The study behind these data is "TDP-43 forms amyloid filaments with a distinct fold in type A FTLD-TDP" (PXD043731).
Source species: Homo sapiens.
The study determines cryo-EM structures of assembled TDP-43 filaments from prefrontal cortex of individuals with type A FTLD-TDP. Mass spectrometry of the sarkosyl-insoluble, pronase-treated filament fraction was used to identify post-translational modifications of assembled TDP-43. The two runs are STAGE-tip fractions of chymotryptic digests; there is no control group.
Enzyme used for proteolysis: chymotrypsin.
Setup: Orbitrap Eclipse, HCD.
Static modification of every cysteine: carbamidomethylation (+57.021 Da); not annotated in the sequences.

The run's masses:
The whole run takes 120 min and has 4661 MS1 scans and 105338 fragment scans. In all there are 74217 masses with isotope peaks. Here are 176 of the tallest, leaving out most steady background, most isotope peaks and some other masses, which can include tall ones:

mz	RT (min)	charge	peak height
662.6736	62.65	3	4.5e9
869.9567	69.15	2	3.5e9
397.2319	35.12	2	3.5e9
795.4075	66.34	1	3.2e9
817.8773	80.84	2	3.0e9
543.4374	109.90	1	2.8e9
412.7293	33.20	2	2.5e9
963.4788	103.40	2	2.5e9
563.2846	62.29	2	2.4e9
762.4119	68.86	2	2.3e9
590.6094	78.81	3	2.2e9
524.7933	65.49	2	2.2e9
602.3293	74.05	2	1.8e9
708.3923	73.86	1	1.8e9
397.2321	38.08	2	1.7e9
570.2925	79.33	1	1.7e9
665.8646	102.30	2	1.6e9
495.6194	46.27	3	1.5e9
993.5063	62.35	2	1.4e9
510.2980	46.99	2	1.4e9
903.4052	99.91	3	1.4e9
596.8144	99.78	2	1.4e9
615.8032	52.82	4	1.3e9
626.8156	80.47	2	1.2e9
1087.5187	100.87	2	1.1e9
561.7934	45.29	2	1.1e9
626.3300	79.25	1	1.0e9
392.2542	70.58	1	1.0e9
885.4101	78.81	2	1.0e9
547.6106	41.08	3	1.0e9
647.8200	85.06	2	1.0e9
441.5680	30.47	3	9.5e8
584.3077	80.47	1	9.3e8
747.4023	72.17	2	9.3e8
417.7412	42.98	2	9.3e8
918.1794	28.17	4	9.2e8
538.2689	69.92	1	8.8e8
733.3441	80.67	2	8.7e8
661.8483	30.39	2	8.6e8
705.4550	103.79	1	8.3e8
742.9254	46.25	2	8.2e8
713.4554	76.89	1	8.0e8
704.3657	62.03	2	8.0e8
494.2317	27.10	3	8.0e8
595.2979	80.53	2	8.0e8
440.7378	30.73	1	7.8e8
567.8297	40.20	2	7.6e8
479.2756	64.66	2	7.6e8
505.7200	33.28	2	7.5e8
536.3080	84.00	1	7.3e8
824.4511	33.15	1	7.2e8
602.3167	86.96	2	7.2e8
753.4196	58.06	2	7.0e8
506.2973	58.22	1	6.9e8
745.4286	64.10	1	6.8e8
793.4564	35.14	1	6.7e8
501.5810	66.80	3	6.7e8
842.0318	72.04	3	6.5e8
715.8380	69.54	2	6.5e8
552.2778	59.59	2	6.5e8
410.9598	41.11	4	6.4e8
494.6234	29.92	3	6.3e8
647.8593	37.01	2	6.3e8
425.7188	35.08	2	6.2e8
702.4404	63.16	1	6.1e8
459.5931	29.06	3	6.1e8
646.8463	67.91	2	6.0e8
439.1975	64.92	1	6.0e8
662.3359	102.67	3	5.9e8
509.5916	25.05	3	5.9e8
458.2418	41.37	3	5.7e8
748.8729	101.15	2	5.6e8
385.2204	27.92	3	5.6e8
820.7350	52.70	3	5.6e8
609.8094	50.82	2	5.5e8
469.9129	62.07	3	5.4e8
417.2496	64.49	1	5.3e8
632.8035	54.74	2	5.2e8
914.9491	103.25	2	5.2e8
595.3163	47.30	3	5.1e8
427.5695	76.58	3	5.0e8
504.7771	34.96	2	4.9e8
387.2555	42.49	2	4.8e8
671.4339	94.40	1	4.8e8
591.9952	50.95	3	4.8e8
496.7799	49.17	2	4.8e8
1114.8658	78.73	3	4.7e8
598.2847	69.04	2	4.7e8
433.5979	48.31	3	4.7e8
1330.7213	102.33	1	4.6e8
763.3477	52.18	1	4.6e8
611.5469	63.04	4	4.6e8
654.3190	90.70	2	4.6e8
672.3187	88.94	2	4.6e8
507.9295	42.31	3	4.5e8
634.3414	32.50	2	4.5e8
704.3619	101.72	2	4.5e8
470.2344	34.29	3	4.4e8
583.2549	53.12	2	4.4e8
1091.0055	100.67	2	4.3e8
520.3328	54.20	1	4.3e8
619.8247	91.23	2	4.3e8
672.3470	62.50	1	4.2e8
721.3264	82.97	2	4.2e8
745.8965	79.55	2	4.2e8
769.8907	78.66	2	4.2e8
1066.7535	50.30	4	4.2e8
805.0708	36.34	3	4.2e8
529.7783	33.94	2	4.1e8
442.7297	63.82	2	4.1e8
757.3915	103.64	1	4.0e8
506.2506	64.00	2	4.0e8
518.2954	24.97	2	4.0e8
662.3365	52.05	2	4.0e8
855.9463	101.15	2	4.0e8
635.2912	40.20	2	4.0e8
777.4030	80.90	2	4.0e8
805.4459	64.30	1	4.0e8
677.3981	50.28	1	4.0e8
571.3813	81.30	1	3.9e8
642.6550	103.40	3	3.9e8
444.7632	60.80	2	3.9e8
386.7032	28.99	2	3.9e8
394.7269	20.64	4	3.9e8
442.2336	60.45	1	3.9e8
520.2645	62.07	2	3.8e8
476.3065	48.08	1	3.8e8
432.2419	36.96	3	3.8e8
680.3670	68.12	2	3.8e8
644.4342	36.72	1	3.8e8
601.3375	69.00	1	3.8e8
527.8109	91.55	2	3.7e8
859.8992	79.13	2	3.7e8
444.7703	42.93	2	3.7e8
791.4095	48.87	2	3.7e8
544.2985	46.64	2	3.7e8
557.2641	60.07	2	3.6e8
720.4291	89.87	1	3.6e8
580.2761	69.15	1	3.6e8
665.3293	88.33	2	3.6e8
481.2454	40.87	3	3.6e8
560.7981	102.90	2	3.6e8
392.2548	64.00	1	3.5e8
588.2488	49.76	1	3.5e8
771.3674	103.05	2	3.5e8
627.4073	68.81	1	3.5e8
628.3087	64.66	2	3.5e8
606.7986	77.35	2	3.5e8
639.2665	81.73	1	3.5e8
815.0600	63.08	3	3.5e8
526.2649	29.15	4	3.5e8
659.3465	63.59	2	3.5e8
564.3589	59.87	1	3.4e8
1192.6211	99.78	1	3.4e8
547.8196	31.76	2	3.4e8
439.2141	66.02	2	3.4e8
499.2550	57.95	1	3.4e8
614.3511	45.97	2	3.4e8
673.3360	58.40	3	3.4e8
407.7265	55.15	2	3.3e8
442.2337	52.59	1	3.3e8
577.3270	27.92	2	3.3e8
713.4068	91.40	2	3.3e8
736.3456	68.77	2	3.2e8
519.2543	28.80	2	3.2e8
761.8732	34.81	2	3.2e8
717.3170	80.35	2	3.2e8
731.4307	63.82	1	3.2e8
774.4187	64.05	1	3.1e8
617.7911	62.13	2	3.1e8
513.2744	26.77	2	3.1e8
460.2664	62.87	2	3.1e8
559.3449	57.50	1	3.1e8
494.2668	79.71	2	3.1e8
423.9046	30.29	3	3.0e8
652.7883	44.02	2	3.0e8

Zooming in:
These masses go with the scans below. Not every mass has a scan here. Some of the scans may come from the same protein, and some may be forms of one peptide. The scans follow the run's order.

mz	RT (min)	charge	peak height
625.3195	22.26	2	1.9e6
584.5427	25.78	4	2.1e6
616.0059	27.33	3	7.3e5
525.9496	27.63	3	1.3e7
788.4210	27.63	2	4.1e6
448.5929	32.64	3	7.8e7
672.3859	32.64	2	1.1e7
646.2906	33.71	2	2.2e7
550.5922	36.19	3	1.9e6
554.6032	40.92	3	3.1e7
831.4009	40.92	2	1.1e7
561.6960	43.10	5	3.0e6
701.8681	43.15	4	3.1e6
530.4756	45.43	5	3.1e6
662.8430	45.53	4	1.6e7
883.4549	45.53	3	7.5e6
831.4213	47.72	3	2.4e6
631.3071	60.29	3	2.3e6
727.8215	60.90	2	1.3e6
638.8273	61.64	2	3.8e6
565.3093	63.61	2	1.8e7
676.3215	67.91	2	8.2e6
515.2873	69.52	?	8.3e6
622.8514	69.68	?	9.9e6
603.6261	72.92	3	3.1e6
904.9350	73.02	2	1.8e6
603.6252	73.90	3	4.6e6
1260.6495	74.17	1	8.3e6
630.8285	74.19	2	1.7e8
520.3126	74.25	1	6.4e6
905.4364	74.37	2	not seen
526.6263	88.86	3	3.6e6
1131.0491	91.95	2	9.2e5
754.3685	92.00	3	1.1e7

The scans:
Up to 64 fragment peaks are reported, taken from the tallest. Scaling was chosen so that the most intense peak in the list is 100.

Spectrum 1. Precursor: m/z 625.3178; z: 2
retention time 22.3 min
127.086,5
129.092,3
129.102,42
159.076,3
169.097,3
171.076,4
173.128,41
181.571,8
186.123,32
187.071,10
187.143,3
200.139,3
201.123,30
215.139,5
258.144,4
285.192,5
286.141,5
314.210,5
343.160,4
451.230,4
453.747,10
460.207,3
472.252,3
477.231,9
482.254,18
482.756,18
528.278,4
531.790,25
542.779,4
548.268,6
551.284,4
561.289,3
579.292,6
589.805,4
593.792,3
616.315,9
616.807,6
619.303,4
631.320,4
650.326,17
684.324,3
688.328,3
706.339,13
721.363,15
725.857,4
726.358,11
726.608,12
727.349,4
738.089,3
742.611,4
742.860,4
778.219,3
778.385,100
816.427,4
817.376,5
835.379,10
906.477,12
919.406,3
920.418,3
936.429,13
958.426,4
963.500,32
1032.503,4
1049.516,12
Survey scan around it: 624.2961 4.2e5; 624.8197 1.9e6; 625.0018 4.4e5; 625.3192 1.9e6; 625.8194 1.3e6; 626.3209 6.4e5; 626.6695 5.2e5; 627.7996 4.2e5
Best hit: TVLTESAAKNTD
Reliability: 99%
Source protein: Neurofilament light polypeptide (NEFL, P07196)
Peak labels: 173.128 is a2 | 201.123 is b2 | 314.210 is b3 | 460.207 is y4-NH3 | 477.231 is y4 | 548.268 is y5 | 616.315 is precursor-H2O^2+ | 616.807 is precursor-NH3^2+ | 619.303 is y6 | 688.328 is y7-H2O | 706.339 is y7 | 817.376 is y8-H2O | 835.379 is y8 | 919.406 is y9-NH3 | 936.429 is y9 | 1049.516 is y10

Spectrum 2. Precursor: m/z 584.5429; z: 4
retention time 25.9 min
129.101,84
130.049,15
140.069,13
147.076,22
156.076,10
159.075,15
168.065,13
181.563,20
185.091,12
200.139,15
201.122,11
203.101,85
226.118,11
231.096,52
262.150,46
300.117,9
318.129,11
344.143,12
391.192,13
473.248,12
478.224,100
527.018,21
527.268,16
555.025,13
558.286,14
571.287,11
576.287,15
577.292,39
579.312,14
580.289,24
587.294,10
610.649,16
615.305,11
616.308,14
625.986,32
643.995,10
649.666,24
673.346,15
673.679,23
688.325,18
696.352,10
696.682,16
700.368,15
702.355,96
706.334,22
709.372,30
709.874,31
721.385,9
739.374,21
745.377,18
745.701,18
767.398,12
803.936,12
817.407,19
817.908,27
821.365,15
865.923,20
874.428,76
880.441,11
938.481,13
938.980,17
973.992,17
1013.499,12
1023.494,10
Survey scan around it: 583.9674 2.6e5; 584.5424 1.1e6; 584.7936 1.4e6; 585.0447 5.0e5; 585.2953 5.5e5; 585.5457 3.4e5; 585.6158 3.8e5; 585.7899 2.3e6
Best hit: TESAAKNTDAVRAAKDEVSESR
Reliability: 99%
Source protein: Neurofilament light polypeptide (NEFL, P07196)
Peak labels: 159.075 is internal SA | 200.139 is internal AK | 203.101 is a2 | 231.096 is b2 | 262.150 is y2 | 300.117 is b3-H2O | 318.129 is b3 | 344.143 is internal DEV | 391.192 is y3 | 473.248 is y13^3+ | 478.224 is y4 | 527.018 is y20^4+ | 527.268 is y20^4+ 13C | 577.292 is y5 | 580.289 is precursor-NH3^4+ | 615.305 is y11-H2O^2+ | 625.986 is y17^3+ | 649.666 is y18^3+ | 673.346 is y19^3+ | 673.679 is y19^3+ 13C | 688.325 is y6-H2O | 700.368 is y13-H2O^2+ | 706.334 is y6 | 709.372 is y13^2+ | 709.874 is y13^2+ 13C | 745.377 is y21^3+ | 817.407 is y15^2+ | 817.908 is y15^2+ 13C | 821.365 is y7 | 865.923 is y16-NH3^2+ | 874.428 is y16^2+ | 938.481 is y17^2+ | 938.980 is y17^2+ 13C | 973.992 is y18^2+

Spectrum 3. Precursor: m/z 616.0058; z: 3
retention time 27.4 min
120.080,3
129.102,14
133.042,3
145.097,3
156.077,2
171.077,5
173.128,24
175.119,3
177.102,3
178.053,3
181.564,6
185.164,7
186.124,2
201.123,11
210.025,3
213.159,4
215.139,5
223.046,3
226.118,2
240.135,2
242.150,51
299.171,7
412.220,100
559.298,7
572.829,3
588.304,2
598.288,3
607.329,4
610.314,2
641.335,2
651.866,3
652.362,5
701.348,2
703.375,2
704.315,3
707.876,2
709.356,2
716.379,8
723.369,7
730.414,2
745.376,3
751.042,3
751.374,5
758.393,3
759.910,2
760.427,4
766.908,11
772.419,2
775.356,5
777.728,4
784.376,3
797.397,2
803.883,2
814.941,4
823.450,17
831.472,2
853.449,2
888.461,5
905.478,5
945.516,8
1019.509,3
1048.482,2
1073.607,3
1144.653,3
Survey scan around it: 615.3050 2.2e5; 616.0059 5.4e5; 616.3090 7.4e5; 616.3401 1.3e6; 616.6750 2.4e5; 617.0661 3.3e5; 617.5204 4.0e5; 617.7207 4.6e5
Against scan 1, the neutral mass is about 596.37 Da heavier. Recurring here: scan 1's b2. Shifted by that mass: scan 1's y4 to 1073.607 (y10 here), y5 to 1144.653 (y11 here).
Best hit: TVLTESAAKNTDAVRAAK
Reliability: 99%
Source protein: Neurofilament light polypeptide (NEFL, P07196)
Peak labels: 129.102 is y1-H2O | 145.097 is y3^2+ | 173.128 is a2 | 201.123 is b2 | 572.829 is y11^2+ | 651.866 is y13^2+ | 652.362 is y13^2+ 13C | 707.876 is y14-NH3^2+ | 716.379 is y14^2+ | 730.414 is y7 | 758.393 is y15-NH3^2+ | 766.908 is y15^2+ | 814.941 is b16^2+ | 823.450 is y16^2+ | 831.472 is y8 | 945.516 is y9 | 1073.607 is y10 | 1144.653 is y11

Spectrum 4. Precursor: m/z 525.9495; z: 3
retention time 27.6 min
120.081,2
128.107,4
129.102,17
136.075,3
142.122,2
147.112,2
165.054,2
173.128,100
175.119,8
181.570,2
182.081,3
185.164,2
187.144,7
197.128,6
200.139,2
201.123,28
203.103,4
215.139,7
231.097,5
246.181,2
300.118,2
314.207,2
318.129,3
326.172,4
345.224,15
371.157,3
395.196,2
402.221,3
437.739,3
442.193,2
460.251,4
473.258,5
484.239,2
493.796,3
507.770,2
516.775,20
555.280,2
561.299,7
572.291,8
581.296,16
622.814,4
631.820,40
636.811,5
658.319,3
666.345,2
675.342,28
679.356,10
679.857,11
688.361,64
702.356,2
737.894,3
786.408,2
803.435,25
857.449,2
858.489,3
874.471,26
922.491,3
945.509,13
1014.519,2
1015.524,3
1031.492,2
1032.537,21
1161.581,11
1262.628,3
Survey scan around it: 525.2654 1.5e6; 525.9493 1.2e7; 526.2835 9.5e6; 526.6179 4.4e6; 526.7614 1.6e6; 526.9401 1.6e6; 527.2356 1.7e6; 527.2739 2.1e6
Against scan 3, the neutral mass is about 270.17 Da lighter. Shared peaks include that scan's b2. Moved by the same mass: scan 3's y7 to 460.251 (y4 here), y8 to 561.299 (y5 here), y9 to 675.342 (y6 here), y10 to 803.435 (y7 here), y11 to 874.471 (y8 here).
Best hit: TVLTESAAKNTDAVR
Reliability: 99%
Source protein: Neurofilament light polypeptide (NEFL, P07196)
Peak labels: 173.128 is a2 | 175.119 is y1 | 187.144 is internal LT-CO | 197.128 is internal LT-H2O | 200.139 is internal AK | 201.123 is b2 | 203.103 is internal TE-CO | 215.139 is internal LT | 231.097 is internal TE | 300.118 is internal TES-H2O | 314.207 is b3 | 318.129 is internal TES | 345.224 is y3 | 402.221 is y7^2+ | 437.739 is y8^2+ | 460.251 is y4 | 473.258 is y9^2+ | 507.770 is y10-H2O^2+ | 516.775 is y10^2+ | 561.299 is y5 | 572.291 is y11-H2O^2+ | 581.296 is y11^2+ | 622.814 is y12-H2O^2+ | 631.820 is y12^2+ | 658.319 is y6-NH3 | 675.342 is y6 | 679.356 is y13-H2O^2+ | 679.857 is y13-H2O^2+ 13C | 688.361 is y13^2+ | 737.894 is y14^2+ | 786.408 is y7-NH3 | 803.435 is y7 | 857.449 is y8-NH3 | 874.471 is y8 | 945.509 is y9 | 1032.537 is y10 | 1161.581 is y11 | 1262.628 is y12

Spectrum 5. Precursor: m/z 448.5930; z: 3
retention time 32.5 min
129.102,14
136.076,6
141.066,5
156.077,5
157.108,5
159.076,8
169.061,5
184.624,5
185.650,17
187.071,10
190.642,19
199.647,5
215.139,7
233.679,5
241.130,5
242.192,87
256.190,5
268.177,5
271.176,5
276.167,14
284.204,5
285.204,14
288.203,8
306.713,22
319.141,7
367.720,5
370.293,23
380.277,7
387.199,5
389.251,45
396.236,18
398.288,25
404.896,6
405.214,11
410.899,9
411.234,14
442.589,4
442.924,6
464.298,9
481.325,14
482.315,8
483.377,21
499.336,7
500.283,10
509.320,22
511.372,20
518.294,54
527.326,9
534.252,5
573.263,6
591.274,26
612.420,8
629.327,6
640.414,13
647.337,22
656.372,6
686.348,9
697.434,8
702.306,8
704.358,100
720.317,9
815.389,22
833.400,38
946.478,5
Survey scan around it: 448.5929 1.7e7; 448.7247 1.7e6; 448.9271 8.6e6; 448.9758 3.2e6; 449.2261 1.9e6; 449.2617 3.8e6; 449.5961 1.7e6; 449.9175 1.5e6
Best hit: RKLLEGEETRL
Reliability: 99%
Source protein: Neurofilament light polypeptide (NEFL, P07196)
Peak labels: 159.076 is internal EG-CO | 169.061 is internal EG-H2O | 187.071 is internal EG | 190.642 is b3-H2O^2+ | 199.647 is b3^2+ | 256.190 is b4^2+ | 268.177 is b2-NH3 | 271.176 is y2-NH3 | 285.204 is b2 | 288.203 is y2 | 370.293 is a3 | 380.277 is b3-H2O | 387.199 is internal ETR | 389.251 is y3 | 398.288 is b3 | 442.589 is precursor-H2O^3+ | 442.924 is precursor-H2O^3+ 13C | 483.377 is a4 | 500.283 is y4-H2O | 511.372 is b4 | 518.294 is y4 | 612.420 is a5 | 629.327 is y5-H2O | 640.414 is b5 | 647.337 is y5 | 686.348 is y6-H2O | 697.434 is b6 | 704.358 is y6 | 815.389 is y7-H2O | 833.400 is y7 | 946.478 is y8

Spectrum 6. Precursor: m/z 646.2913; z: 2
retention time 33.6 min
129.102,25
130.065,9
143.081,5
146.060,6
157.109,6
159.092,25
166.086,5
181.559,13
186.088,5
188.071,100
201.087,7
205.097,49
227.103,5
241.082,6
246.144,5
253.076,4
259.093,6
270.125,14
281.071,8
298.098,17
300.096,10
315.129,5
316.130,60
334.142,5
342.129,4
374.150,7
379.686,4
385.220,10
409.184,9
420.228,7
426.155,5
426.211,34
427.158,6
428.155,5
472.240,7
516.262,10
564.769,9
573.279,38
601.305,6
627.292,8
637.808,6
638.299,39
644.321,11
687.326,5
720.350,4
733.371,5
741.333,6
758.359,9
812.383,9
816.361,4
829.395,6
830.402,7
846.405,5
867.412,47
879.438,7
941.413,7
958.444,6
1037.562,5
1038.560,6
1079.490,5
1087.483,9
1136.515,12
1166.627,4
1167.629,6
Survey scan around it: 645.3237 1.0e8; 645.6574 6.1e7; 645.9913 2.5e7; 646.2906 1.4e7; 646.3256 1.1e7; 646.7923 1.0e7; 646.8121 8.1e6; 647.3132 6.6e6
Best hit: AAKNMQNAEEW
Reliability: 99%
Source protein: Neurofilament light polypeptide (NEFL, P07196)
Peak labels: 143.081 is b2 | 159.092 is W immonium | 205.097 is y1 | 315.129 is internal NAE | 316.130 is y2-H2O | 334.142 is y2 | 374.150 is internal NMQ | 379.686 is b7^2+ | 385.220 is b4 | 516.262 is b5 | 627.292 is b6-NH3 | 644.321 is b6 | 741.333 is b7-NH3 | 758.359 is b7 | 812.383 is b8-NH3 | 829.395 is b8 | 941.413 is b9-NH3 | 958.444 is b9 | 1087.483 is b10
Likely also present: RGPDGLSRGCAF (2+), giving 166.086 is y1 | 426.211 is b4 | 867.412 is y8 | 1079.490 is y10 | 1136.515 is y11

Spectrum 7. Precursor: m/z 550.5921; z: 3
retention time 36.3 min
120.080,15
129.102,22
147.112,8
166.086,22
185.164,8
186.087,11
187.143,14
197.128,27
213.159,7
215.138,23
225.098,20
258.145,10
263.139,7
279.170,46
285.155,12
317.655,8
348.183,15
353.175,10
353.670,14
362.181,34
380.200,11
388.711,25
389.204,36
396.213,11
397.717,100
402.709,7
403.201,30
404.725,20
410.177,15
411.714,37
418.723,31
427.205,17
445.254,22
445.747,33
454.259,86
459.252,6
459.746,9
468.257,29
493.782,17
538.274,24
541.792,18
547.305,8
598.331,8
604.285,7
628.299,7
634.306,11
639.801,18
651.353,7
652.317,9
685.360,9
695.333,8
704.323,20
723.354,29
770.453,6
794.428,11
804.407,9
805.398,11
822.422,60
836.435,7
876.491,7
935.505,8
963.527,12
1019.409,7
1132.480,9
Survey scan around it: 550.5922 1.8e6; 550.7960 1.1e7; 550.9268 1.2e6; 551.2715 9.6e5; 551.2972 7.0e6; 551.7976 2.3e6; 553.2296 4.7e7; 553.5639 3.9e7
Best hit: EIEACRGMNEALEK
Reliability: 90%
Source protein: Neurofilament light polypeptide (NEFL, P07196)
Peak labels: 129.102 is y1-H2O | 147.112 is y1 | 215.138 is a2 | 258.145 is y2-H2O | 604.285 is y10^2+ | 639.801 is y11^2+ | 685.360 is y6-H2O | 704.323 is y12^2+

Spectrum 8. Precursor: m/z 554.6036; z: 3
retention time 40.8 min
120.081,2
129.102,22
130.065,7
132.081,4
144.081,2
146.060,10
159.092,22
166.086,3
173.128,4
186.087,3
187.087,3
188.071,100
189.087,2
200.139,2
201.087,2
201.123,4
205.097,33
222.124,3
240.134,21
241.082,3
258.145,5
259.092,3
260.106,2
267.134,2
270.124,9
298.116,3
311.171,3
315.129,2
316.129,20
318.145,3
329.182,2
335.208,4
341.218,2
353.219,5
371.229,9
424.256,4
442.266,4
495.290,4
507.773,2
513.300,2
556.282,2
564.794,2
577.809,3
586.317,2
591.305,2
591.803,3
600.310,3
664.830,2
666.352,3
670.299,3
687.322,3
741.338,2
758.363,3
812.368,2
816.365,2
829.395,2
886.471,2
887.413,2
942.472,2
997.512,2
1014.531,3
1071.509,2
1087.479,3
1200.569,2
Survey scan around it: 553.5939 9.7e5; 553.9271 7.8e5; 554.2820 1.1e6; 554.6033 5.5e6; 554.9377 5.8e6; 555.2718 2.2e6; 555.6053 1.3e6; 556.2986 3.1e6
Relative to scan 6, this peptide measures about 370.22 Da heavier. Shared peaks include that scan's y1. Moved by the same mass, divided by the ion's charge: that scan's b2 to 513.300 (b5 here), b5 to 886.471 (b8 here), b6 to 1014.531 (b9 here), b7^2+ to 564.794 (b10^2+ here).
Best hit: EKLAAKNMQNAEEW
Reliability: 99%
Source protein: Neurofilament light polypeptide (NEFL, P07196)
Peak labels: 159.092 is W immonium | 187.087 is y1-H2O | 205.097 is y1 | 240.134 is b2-H2O | 258.145 is b2 | 315.129 is internal NAE | 316.129 is y2-H2O | 353.219 is b3-H2O | 371.229 is b3 | 424.256 is b4-H2O | 442.266 is b4 | 495.290 is b5-H2O | 507.773 is b9^2+ | 513.300 is b5 | 556.282 is b10-NH3^2+ | 564.794 is b10^2+ | 591.305 is b11-H2O^2+ | 591.803 is b11-NH3^2+ | 600.310 is b11^2+ | 664.830 is b12^2+ | 758.363 is y13-NH3^2+ | 886.471 is b8 | 997.512 is b9-NH3 | 1014.531 is b9

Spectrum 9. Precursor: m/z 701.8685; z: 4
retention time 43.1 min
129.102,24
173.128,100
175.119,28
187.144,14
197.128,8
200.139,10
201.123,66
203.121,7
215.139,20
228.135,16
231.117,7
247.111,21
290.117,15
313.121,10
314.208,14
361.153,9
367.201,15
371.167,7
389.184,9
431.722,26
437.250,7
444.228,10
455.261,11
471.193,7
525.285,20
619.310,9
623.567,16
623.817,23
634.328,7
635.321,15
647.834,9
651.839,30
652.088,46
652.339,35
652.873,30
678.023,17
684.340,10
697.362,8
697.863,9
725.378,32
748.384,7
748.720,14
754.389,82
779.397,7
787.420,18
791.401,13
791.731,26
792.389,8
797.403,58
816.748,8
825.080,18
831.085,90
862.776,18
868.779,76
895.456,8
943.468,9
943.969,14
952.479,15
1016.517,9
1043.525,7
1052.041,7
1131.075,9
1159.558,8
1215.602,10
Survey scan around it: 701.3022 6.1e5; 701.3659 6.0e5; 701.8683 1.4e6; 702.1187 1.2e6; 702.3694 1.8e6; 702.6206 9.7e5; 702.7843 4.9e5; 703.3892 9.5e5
Relative to scan 3, this peptide measures about 958.45 Da heavier. Shared peaks include scan 3's b2. Shifted by that mass, divided by the ion's charge: scan 3's y11^2+ to 1052.041 (y19^2+ here), y13^2+ to 1131.075 (y21^2+ here).
Best hit: TVLTESAAKNTDAVRAAKDEVSESRR
Reliability: 99%
Source protein: Neurofilament light polypeptide (NEFL, P07196)
Peak labels: 173.128 is a2 | 175.119 is y1 | 187.144 is internal LT-CO | 197.128 is internal LT-H2O | 200.139 is internal AK | 201.123 is b2 | 215.139 is internal LT | 314.208 is b3 | 367.201 is y6^2+ | 431.722 is y7^2+ | 525.285 is y14^3+ | 623.567 is y23^4+ | 623.817 is y23^4+ 13C | 634.328 is y5 | 635.321 is y17^3+ | 651.839 is b13^2+ | 652.339 is b13^2+ 13C | 678.023 is y18^3+ | 697.362 is precursor-H2O^4+ | 725.378 is y20^3+ | 754.389 is y21^3+ | 787.420 is y14^2+ | 797.403 is y22^3+ | 831.085 is y23^3+ | 868.779 is y24^3+ | 895.456 is y16^2+ | 943.468 is y17-H2O^2+ | 943.969 is y17-NH3^2+ | 952.479 is y17^2+ | 1016.517 is y18^2+ | 1043.525 is y19-NH3^2+ | 1052.041 is y19^2+ | 1131.075 is y21^2+ | 1159.558 is y10-NH3

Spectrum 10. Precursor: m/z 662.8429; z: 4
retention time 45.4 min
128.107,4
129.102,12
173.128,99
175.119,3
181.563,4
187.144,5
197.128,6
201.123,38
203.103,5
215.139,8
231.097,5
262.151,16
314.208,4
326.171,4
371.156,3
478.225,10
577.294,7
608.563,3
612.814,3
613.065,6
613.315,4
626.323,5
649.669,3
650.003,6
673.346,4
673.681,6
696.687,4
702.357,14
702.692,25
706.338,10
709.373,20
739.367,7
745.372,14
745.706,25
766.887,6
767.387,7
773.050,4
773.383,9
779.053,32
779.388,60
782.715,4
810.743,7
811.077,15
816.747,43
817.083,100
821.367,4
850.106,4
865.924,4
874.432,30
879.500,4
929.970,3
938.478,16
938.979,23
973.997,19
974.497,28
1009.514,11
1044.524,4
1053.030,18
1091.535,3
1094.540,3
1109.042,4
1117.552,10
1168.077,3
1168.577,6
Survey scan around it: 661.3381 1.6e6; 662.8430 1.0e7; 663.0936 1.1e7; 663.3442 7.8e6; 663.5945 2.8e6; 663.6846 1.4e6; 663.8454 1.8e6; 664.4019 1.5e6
Against scan 9, this peptide measures about 156.10 Da lighter. The peaks in common include that scan's b2, b3 and y1. Shifted by that mass, divided by the ion's charge: scan 9's y5 to 478.225 (y4 here), y14^2+ to 709.373 (y13^2+ here), y17^2+ to 874.432 (y16^2+ here), y18^2+ to 938.478 (y17^2+ here), y19^2+ to 973.997 (y18^2+ here).
Best hit: TVLTESAAKNTDAVRAAKDEVSESR
Reliability: 99%
Source protein: Neurofilament light polypeptide (NEFL, P07196)
Peak labels: 173.128 is a2 | 175.119 is y1 | 187.144 is internal LT-CO | 197.128 is internal LT-H2O | 201.123 is b2 | 203.103 is internal TE-CO | 215.139 is internal LT | 231.097 is internal TE | 262.151 is y2 | 314.208 is b3 | 478.225 is y4 | 577.294 is y5 | 612.814 is y23^4+ | 613.065 is y23^4+ 13C | 613.315 is b6-H2O | 649.669 is y18^3+ | 650.003 is y18^3+ 13C | 673.346 is y19^3+ | 673.681 is y19^3+ 13C | 706.338 is y6 | 709.373 is y13^2+ | 745.372 is y21^3+ | 745.706 is y21^3+ 13C | 766.887 is y14^2+ | 767.387 is y14^2+ 13C | 779.053 is y22^3+ | 779.388 is y22^3+ 13C | 816.747 is y23^3+ | 817.083 is y23^3+ 13C | 821.367 is y7 | 865.924 is y16-NH3^2+ | 874.432 is y16^2+ | 929.970 is y17-NH3^2+ | 938.478 is y17^2+ | 938.979 is y17^2+ 13C | 973.997 is y18^2+ | 974.497 is y18^2+ 13C | 1009.514 is y19^2+ | 1044.524 is y20-NH3^2+ | 1053.030 is y20^2+ | 1091.535 is y10 | 1109.042 is y21-NH3^2+ | 1117.552 is y21^2+ | 1168.077 is y22^2+ | 1168.577 is y22^2+ 13C

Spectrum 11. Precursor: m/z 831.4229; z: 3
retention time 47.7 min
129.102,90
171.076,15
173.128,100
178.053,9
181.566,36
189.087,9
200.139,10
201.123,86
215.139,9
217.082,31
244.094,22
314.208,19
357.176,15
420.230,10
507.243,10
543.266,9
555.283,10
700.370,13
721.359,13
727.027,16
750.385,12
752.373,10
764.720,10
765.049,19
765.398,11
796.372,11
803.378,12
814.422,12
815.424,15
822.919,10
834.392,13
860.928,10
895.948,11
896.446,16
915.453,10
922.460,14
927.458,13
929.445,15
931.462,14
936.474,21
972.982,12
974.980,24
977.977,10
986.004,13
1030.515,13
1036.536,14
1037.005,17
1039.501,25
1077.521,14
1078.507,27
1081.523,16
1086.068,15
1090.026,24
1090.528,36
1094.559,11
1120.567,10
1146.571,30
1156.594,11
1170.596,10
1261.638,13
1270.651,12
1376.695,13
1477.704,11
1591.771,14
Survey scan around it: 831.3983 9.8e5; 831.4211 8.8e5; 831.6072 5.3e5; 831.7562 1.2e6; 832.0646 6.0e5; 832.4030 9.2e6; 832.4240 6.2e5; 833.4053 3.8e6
Relative to scan 10, this peptide measures about 156.10 Da lighter. Recurring here: scan 10's b2 and b3. Shifted by that mass, divided by the ion's charge: that scan's y16^2+ to 796.372 (y15^2+ here), y18^2+ to 895.948 (y17^2+ here), y19^2+ to 931.462 (y18^2+ here), y20^2+ to 974.980 (y19^2+ here), y21^2+ to 1039.501 (y20^2+ here).
Best hit: TVLTESAAKNTDAVRAAKDEVSES
Reliability: 90%
Source protein: Neurofilament light polypeptide (NEFL, P07196)
Peak labels: 173.128 is a2 | 200.139 is internal AK | 201.123 is b2 | 215.139 is internal LT | 217.082 is y2-H2O | 314.208 is b3 | 764.720 is y22^3+ | 765.049 is y22^3+ 13C | 796.372 is y15^2+ | 895.948 is y17^2+ | 896.446 is y17^2+ 13C | 922.460 is y18-H2O^2+ | 931.462 is y18^2+ | 974.980 is y19^2+ | 1036.536 is b20^2+ | 1039.501 is y20^2+ | 1081.523 is y21-NH3^2+ | 1086.068 is b21^2+ | 1090.026 is y21^2+ | 1090.528 is y21^2+ 13C | 1120.567 is b22-H2O^2+ | 1146.571 is y22^2+ | 1261.638 is y12 | 1477.704 is y14 | 1591.771 is y15

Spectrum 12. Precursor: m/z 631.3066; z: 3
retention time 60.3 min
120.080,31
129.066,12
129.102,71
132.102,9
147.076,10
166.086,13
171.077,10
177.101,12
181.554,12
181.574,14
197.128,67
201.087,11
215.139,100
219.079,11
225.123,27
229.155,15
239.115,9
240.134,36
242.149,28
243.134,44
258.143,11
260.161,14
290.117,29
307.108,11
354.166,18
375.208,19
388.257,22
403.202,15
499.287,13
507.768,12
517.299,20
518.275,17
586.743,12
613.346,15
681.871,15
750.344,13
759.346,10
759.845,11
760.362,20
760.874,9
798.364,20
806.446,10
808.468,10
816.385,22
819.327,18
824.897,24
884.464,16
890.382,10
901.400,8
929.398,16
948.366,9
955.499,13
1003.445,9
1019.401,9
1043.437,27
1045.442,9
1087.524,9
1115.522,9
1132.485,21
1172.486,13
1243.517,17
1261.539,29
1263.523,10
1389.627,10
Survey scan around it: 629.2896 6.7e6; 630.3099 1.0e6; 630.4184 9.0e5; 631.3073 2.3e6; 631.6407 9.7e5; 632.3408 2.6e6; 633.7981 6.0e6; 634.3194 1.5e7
Best hit: EIEACRGMNEALEKQL via the M+1 peak
Reliability: 99%
Source protein: Neurofilament light polypeptide (NEFL, P07196)
Peak labels: 132.102 is y1 | 201.087 is internal EA | 215.139 is a2 | 225.123 is b2-H2O | 240.134 is internal EK-H2O | 242.149 is y2-H2O | 243.134 is b2 | 258.143 is internal EK | 260.161 is y2 | 354.166 is b3-H2O | 388.257 is y3 | 499.287 is y4-H2O | 517.299 is y4 | 586.743 is b10-H2O^2+ | 613.346 is y5-NH3 | 759.346 is b6 | 760.362 is y13^2+ | 798.364 is b7-H2O | 816.385 is b14^2+ | 824.897 is y14^2+ | 929.398 is b8-H2O | 1043.437 is b9-H2O | 1172.486 is b10-H2O | 1243.517 is b11-H2O | 1261.539 is b11

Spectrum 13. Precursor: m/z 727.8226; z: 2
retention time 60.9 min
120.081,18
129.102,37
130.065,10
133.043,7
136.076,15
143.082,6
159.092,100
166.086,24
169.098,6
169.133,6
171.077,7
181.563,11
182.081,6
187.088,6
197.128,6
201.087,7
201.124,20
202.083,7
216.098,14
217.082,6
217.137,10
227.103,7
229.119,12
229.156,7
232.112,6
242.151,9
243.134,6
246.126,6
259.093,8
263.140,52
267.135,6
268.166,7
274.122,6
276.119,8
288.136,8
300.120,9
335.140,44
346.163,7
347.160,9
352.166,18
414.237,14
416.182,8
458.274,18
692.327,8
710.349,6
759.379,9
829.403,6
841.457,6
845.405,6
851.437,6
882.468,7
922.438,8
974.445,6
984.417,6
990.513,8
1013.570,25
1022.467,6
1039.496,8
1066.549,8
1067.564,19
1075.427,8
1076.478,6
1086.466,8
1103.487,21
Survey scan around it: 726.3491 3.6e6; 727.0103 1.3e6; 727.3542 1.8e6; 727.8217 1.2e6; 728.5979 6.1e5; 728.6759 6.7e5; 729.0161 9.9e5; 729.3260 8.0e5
Best hit: AAKNM(ox)QNAEEWF
Reliability: 90%
Source protein: Neurofilament light polypeptide (NEFL, P07196)
Peak labels: 120.081 is F immonium | 143.082 is b2 | 159.092 is W immonium | 166.086 is y1 | 352.166 is y2 | 845.405 is b8 | 974.445 is b9 | 1086.466 is b10-NH3 | 1103.487 is b10

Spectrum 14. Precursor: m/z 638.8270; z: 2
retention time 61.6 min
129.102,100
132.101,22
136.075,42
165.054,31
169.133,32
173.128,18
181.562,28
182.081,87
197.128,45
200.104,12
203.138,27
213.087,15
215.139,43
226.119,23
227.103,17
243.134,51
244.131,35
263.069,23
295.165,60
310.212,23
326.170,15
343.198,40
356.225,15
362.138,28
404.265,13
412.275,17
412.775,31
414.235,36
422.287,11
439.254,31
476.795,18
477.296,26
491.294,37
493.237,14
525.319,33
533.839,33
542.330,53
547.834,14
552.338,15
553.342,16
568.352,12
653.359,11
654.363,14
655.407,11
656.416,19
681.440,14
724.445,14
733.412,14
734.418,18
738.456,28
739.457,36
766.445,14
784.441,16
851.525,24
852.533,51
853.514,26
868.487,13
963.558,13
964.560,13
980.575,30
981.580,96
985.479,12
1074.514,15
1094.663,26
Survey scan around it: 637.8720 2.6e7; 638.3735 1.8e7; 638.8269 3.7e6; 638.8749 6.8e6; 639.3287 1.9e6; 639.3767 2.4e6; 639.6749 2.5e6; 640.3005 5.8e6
Best hit: M(ox)DVTKPDLSAAL
Reliability: 40%
Close rivals: something else, probability 60%
Source protein: Neurofilament light polypeptide (NEFL, P07196), if the peptide is right
Peak labels: 132.101 is y1 | 203.138 is y2 | 263.069 is b2 | 343.198 is y4-H2O | 362.138 is b3 | 493.237 is b9-H2O^2+ | 1074.514 is b10

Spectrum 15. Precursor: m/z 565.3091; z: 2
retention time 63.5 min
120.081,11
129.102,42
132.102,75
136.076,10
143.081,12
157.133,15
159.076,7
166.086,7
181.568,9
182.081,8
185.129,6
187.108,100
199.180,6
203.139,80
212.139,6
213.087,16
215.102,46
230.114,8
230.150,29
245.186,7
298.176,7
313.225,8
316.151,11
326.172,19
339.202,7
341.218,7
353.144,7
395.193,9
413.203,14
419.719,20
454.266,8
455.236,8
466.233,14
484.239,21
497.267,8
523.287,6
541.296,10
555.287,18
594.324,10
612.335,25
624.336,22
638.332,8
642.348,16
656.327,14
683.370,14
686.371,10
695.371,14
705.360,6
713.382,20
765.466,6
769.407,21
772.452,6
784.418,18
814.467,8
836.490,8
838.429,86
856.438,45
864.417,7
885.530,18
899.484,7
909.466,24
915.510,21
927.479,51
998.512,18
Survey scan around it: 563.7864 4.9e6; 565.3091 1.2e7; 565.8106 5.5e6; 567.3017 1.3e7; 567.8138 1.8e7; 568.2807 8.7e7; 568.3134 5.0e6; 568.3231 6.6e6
Best hit: DVTKPDLSAAL
Reliability: 99%
Source protein: Neurofilament light polypeptide (NEFL, P07196)
Peak labels: 132.102 is y1 | 143.081 is internal AA | 159.076 is internal SA | 185.129 is y2-H2O | 187.108 is a2 | 203.139 is y2 | 212.139 is internal TK-H2O | 213.087 is internal PD | 215.102 is b2 | 230.114 is internal SAA | 230.150 is internal TK | 316.151 is b3 | 326.172 is internal PDL | 413.203 is internal PDLS | 419.719 is b8-H2O^2+ | 454.266 is internal KPDL | 455.236 is b9-H2O^2+ | 484.239 is internal PDLSA | 523.287 is b5-H2O | 541.296 is b5 | 656.327 is b6 | 686.371 is y7 | 769.407 is b7 | 814.467 is y8 | 838.429 is b8-H2O | 856.438 is b8 | 899.484 is a9 | 909.466 is b9-H2O | 915.510 is y9 | 927.479 is b9 | 998.512 is b10

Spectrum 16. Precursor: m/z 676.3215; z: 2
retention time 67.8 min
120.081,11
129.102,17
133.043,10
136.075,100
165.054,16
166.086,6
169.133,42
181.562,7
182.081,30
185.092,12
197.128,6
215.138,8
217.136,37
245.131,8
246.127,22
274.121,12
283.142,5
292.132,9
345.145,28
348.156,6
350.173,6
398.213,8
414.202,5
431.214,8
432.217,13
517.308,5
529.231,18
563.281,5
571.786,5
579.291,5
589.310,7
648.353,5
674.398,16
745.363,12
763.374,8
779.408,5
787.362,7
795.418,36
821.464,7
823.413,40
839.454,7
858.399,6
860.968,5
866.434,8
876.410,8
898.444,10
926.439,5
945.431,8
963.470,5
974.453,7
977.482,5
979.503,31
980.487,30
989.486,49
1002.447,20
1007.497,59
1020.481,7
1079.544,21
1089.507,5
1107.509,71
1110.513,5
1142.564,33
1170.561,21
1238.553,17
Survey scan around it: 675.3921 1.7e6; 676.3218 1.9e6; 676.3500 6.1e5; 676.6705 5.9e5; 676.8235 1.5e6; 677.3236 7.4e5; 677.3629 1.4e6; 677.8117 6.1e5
Best hit: LMSTRSFPSYY
Reliability: 99%
Source protein: Neurofilament light polypeptide (NEFL, P07196)
Peak labels: 120.081 is F immonium | 136.075 is Y immonium | 182.081 is y1 | 185.092 is internal PS | 217.136 is a2 | 245.131 is b2 | 345.145 is y2 | 348.156 is internal PSY | 432.217 is internal STRS | 529.231 is y4 | 589.310 is b5 | 795.418 is a7 | 823.413 is b7 | 979.503 is a9 | 989.486 is b9-H2O | 1007.497 is b9 | 1020.481 is y8 | 1089.507 is y9-H2O | 1107.509 is y9 | 1142.564 is a10 | 1170.561 is b10 | 1238.553 is y10

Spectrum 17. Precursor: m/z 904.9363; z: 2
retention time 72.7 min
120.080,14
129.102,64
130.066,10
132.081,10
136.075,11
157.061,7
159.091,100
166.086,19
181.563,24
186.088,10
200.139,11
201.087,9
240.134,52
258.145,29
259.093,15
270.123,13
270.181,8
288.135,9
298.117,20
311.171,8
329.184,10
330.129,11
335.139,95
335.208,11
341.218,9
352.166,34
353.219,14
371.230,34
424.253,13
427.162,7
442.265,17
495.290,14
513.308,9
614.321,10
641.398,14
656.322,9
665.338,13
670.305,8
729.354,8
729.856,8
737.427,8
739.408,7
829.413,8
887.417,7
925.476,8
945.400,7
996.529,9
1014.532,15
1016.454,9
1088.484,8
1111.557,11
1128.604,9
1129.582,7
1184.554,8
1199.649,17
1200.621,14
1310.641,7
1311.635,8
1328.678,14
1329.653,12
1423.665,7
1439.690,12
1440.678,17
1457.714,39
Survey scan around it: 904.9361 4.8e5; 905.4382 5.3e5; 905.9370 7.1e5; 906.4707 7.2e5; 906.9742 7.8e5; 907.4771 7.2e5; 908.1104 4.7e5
Compared with scan 8, this peptide measures about 147.07 Da heavier. Shared peaks include scan 8's b2, b3, b4, b5 and b9. Moved by the same mass: scan 8's y1 to 352.166 (y2 here).
Best hit: EKLAAKNMQNAEEWF
Reliability: 99%
Source protein: Neurofilament light polypeptide (NEFL, P07196)
Peak labels: 120.080 is F immonium | 159.091 is W immonium | 166.086 is y1 | 186.088 is internal NA | 200.139 is internal AK | 201.087 is internal AE | 240.134 is b2-H2O | 258.145 is b2 | 259.093 is internal EE | 330.129 is internal AEE | 352.166 is y2 | 353.219 is b3-H2O | 371.230 is b3 | 424.253 is b4-H2O | 442.265 is b4 | 495.290 is b5-H2O | 513.308 is b5 | 641.398 is b6 | 656.322 is b12-NH3^2+ | 729.354 is b13^2+ | 729.856 is b13^2+ 13C | 737.427 is b7-H2O | 996.529 is b9-H2O | 1014.532 is b9 | 1111.557 is b10-NH3 | 1128.604 is b10 | 1310.641 is b12-H2O | 1311.635 is b12-NH3 | 1328.678 is b12 | 1439.690 is b13-H2O | 1440.678 is b13-NH3 | 1457.714 is b13

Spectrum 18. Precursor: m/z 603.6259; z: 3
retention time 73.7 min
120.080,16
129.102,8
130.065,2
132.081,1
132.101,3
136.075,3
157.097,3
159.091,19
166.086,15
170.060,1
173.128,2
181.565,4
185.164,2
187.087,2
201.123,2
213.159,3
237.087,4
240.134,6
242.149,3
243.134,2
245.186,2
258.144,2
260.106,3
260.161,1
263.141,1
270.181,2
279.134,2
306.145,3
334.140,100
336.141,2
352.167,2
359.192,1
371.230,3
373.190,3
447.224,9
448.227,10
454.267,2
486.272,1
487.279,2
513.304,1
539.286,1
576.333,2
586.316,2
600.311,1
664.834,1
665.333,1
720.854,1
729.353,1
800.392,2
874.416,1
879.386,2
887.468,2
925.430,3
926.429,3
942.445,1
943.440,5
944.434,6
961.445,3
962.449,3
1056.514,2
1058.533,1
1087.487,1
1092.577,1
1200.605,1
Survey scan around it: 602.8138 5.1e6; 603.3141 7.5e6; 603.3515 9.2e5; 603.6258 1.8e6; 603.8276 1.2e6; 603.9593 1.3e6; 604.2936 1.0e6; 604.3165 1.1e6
Same neutral mass as scan 17, in a different charge state. The peaks in common include scan 17's b2, b3, b5, b13^2+, y1 and y2.
Best hit: EKLAAKNMQNAEEWF
Reliability: 99%
Source protein: Neurofilament light polypeptide (NEFL, P07196)
Peak labels: 120.080 is F immonium | 159.091 is W immonium | 166.086 is y1 | 240.134 is b2-H2O | 258.144 is b2 | 352.167 is y2 | 371.230 is b3 | 513.304 is b5 | 600.311 is b11^2+ | 664.834 is b12^2+ | 665.333 is b12^2+ 13C | 729.353 is b13^2+

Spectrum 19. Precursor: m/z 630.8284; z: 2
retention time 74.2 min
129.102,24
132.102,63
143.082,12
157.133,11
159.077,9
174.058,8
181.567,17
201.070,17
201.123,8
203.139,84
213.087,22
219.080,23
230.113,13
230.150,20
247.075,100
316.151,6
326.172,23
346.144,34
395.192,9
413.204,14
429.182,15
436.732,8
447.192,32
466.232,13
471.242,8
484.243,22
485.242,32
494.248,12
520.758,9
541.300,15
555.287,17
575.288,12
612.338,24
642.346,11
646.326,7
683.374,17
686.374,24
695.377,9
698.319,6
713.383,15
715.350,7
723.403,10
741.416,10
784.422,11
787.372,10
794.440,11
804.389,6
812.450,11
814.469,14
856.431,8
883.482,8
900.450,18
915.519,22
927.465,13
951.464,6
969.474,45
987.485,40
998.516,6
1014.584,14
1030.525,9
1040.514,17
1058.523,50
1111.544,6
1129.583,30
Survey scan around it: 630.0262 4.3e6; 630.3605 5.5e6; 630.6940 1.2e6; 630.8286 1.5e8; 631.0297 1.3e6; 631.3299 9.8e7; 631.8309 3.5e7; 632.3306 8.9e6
Compared with scan 15, the neutral mass is about 131.04 Da heavier. Recurring here: that scan's y1, y2, y7, y8 and y9. Moved by the same mass: scan 15's b2 to 346.144 (b3 here), b3 to 447.192 (b4 here), b6 to 787.372 (b7 here), b7 to 900.450 (b8 here), b8 to 987.485 (b9 here).
Best hit: MDVTKPDLSAAL
Reliability: 99%
Source protein: Neurofilament light polypeptide (NEFL, P07196)
Peak labels: 132.102 is y1 | 143.082 is internal AA | 159.077 is internal SA | 201.123 is internal VT | 203.139 is y2 | 213.087 is internal PD | 219.080 is a2 | 230.113 is internal SAA | 230.150 is internal TK | 247.075 is b2 | 316.151 is internal DVT | 326.172 is internal PDL | 346.144 is b3 | 413.204 is internal PDLS | 429.182 is b4-H2O | 447.192 is b4 | 484.243 is internal PDLSA | 485.242 is b9-H2O^2+ | 494.248 is b9^2+ | 520.758 is b10-H2O^2+ | 575.288 is b5 | 686.374 is y7 | 787.372 is b7 | 814.469 is y8 | 900.450 is b8 | 915.519 is y9 | 969.474 is b9-H2O | 987.485 is b9 | 1014.584 is y10 | 1030.525 is a10 | 1040.514 is b10-H2O | 1058.523 is b10 | 1111.544 is b11-H2O

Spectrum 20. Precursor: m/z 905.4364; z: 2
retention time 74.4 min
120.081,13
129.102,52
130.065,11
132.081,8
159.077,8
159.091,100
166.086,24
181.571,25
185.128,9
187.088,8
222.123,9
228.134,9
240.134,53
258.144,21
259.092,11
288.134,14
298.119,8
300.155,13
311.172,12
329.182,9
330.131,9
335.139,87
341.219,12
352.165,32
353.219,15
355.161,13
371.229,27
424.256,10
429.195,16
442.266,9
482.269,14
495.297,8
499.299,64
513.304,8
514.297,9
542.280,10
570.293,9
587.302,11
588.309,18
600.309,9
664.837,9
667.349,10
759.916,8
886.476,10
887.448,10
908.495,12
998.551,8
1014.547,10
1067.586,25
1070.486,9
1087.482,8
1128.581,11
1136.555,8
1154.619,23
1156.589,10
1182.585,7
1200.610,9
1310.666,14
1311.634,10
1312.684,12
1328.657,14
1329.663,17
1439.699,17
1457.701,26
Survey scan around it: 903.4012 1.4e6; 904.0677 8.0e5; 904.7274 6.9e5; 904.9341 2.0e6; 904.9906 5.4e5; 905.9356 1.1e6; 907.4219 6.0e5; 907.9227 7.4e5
Best hit: EKLAAKNMQNAEEWF via the M+1 peak
Reliability: 99%
Source protein: Neurofilament light polypeptide (NEFL, P07196)
Peak labels: 120.081 is F immonium | 159.091 is W immonium | 166.086 is y1 | 185.128 is internal LA | 240.134 is b2-H2O | 258.144 is b2 | 259.092 is internal EE | 330.131 is internal AEE | 352.165 is y2 | 353.219 is b3-H2O | 371.229 is b3 | 424.256 is b4-H2O | 442.266 is b4 | 495.297 is b5-H2O | 513.304 is b5 | 600.309 is b11^2+ | 664.837 is b12^2+ | 886.476 is b8 | 1014.547 is b9 | 1128.581 is b10 | 1182.585 is b11-NH3 | 1310.666 is b12-H2O | 1311.634 is b12-NH3 | 1328.657 is b12 | 1329.663 is b12 13C | 1439.699 is b13-H2O | 1457.701 is b13

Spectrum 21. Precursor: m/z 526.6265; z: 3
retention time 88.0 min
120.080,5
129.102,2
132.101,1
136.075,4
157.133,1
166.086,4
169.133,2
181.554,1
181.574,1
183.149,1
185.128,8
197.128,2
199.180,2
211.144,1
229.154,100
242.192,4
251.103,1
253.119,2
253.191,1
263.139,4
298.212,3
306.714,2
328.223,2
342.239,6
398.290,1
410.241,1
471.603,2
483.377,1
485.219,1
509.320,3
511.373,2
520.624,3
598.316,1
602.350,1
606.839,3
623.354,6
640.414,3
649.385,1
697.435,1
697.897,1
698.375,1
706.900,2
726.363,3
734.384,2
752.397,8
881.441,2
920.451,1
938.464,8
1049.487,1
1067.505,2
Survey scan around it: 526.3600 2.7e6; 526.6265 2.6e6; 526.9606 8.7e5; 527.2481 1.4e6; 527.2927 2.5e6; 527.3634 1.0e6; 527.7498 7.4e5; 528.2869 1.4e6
Relative to scan 5, this peptide measures about 234.10 Da heavier. The peaks in common include scan 5's b3, b4, b5 and b6. Moved by the same mass: scan 5's y3 to 623.354 (y5 here), y4 to 752.397 (y6 here), y5 to 881.441 (y7 here), y6 to 938.464 (y8 here), y7 to 1067.505 (y9 here).
Best hit: RKLLEGEETRLSF
Reliability: 99%
Source protein: Neurofilament light polypeptide (NEFL, P07196)
Peak labels: 120.080 is F immonium | 166.086 is y1 | 253.119 is y2 | 398.290 is b3 | 483.377 is a4 | 511.373 is b4 | 520.624 is precursor-H2O^3+ | 606.839 is b10^2+ | 623.354 is y5 | 640.414 is b5 | 697.435 is b6 | 697.897 is b12-H2O^2+ | 706.900 is b12^2+ | 734.384 is y6-H2O | 752.397 is y6 | 881.441 is y7 | 920.451 is y8-H2O | 938.464 is y8 | 1049.487 is y9-H2O | 1067.505 is y9

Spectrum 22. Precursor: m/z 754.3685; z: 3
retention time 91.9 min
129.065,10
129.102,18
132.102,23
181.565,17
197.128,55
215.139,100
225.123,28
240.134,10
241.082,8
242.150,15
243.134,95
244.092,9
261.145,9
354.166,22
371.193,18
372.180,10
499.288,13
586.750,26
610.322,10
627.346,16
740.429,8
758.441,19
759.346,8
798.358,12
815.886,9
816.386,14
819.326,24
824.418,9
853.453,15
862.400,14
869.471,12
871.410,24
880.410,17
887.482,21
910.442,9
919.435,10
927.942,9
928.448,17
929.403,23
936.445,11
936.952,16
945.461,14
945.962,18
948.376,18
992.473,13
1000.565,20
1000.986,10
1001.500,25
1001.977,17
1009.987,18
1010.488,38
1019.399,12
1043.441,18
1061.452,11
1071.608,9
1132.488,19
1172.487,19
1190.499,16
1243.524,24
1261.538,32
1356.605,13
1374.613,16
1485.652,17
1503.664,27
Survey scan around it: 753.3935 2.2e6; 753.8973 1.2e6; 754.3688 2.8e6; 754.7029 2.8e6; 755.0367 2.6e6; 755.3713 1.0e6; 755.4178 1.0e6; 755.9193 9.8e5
Relative to scan 7, this peptide measures about 611.33 Da heavier. Shifted by that mass, divided by the ion's charge: that scan's y1 to 758.441 (y6 here), y11^2+ to 945.461 (y16^2+ here), y12^2+ to 1009.987 (y17^2+ here).
Best hit: EIEACRGMNEALEKQLQEL
Reliability: 99%
Source protein: Neurofilament light polypeptide (NEFL, P07196)
Peak labels: 132.102 is y1 | 215.139 is a2 | 225.123 is b2-H2O | 242.150 is internal QL | 243.134 is b2 | 244.092 is internal NE | 261.145 is y2 | 354.166 is b3-H2O | 371.193 is y3-H2O | 372.180 is b3 | 499.288 is internal LEKQ | 586.750 is b10-H2O^2+ | 740.429 is y6-H2O | 758.441 is y6 | 759.346 is b6 | 798.358 is b7-H2O | 816.386 is b14^2+ | 869.471 is y7-H2O | 871.410 is b15-H2O^2+ | 880.410 is b15^2+ | 887.482 is y7 | 927.942 is b16-H2O^2+ | 928.448 is b16-NH3^2+ | 929.403 is b8-H2O | 936.445 is y16-H2O^2+ | 936.952 is b16^2+ | 945.461 is y16^2+ | 945.962 is y16^2+ 13C | 992.473 is b17-NH3^2+ | 1000.565 is y8 | 1000.986 is b17^2+ | 1009.987 is y17^2+ | 1010.488 is y17^2+ 13C | 1043.441 is b9-H2O | 1061.452 is b9 | 1071.608 is y9 | 1172.487 is b10-H2O | 1190.499 is b10 | 1243.524 is b11-H2O | 1261.538 is b11 | 1356.605 is b12-H2O | 1374.613 is b12 | 1485.652 is b13-H2O | 1503.664 is b13

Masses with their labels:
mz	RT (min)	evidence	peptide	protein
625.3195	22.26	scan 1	TVLTESAAKNTD	NEFL
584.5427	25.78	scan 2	TESAAKNTDAVRAAKDEVSESR	NEFL
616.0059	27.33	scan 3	TVLTESAAKNTDAVRAAK	NEFL
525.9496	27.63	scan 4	TVLTESAAKNTDAVR	NEFL
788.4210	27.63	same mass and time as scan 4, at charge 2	TVLTESAAKNTDAVR	NEFL
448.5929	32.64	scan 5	RKLLEGEETRL	NEFL
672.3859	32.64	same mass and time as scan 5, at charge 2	RKLLEGEETRL	NEFL
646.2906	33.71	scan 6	AAKNMQNAEEW	NEFL
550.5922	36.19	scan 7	EIEACRGMNEALEK	NEFL
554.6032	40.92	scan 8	EKLAAKNMQNAEEW	NEFL
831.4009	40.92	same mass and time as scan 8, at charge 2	EKLAAKNMQNAEEW	NEFL
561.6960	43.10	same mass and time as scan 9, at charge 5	TVLTESAAKNTDAVRAAKDEVSESRR	NEFL
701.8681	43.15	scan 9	TVLTESAAKNTDAVRAAKDEVSESRR	NEFL
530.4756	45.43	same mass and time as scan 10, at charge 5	TVLTESAAKNTDAVRAAKDEVSESR	NEFL
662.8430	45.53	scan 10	TVLTESAAKNTDAVRAAKDEVSESR	NEFL
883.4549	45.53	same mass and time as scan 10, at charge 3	TVLTESAAKNTDAVRAAKDEVSESR	NEFL
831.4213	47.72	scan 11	TVLTESAAKNTDAVRAAKDEVSES	NEFL
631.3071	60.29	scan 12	EIEACRGMNEALEKQL via the M+1 peak	NEFL
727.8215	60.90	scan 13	AAKNM(ox)QNAEEWF	NEFL
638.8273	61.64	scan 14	M(ox)DVTKPDLSAAL (only a guess)	NEFL, if the peptide is right
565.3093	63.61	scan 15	DVTKPDLSAAL	NEFL
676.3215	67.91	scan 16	LMSTRSFPSYY	NEFL
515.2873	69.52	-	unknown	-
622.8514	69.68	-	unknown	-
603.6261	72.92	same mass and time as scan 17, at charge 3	EKLAAKNMQNAEEWF	NEFL
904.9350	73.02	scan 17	EKLAAKNMQNAEEWF	NEFL
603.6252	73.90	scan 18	EKLAAKNMQNAEEWF	NEFL
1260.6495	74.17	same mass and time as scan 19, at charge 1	MDVTKPDLSAAL	NEFL
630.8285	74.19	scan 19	MDVTKPDLSAAL	NEFL
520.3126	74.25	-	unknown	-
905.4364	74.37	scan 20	EKLAAKNMQNAEEWF via the M+1 peak	NEFL
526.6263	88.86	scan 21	RKLLEGEETRLSF	NEFL
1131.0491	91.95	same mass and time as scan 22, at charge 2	EIEACRGMNEALEKQLQEL	NEFL
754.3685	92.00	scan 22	EIEACRGMNEALEKQLQEL	NEFL

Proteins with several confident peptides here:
- Scans 1, 2, 3, 4, 5, 6, 7, 8, 9, 10, 11, 12, 13, 15, 16, 17, 18, 19, 20, 21 and 22: 19 peptides of Neurofilament light polypeptide (NEFL, P07196). These scans cover residues 247-258, 266-280, 285-310, 318-336, 390-402 and 433-443 of its 543 residues. Scan 14 may belong here too.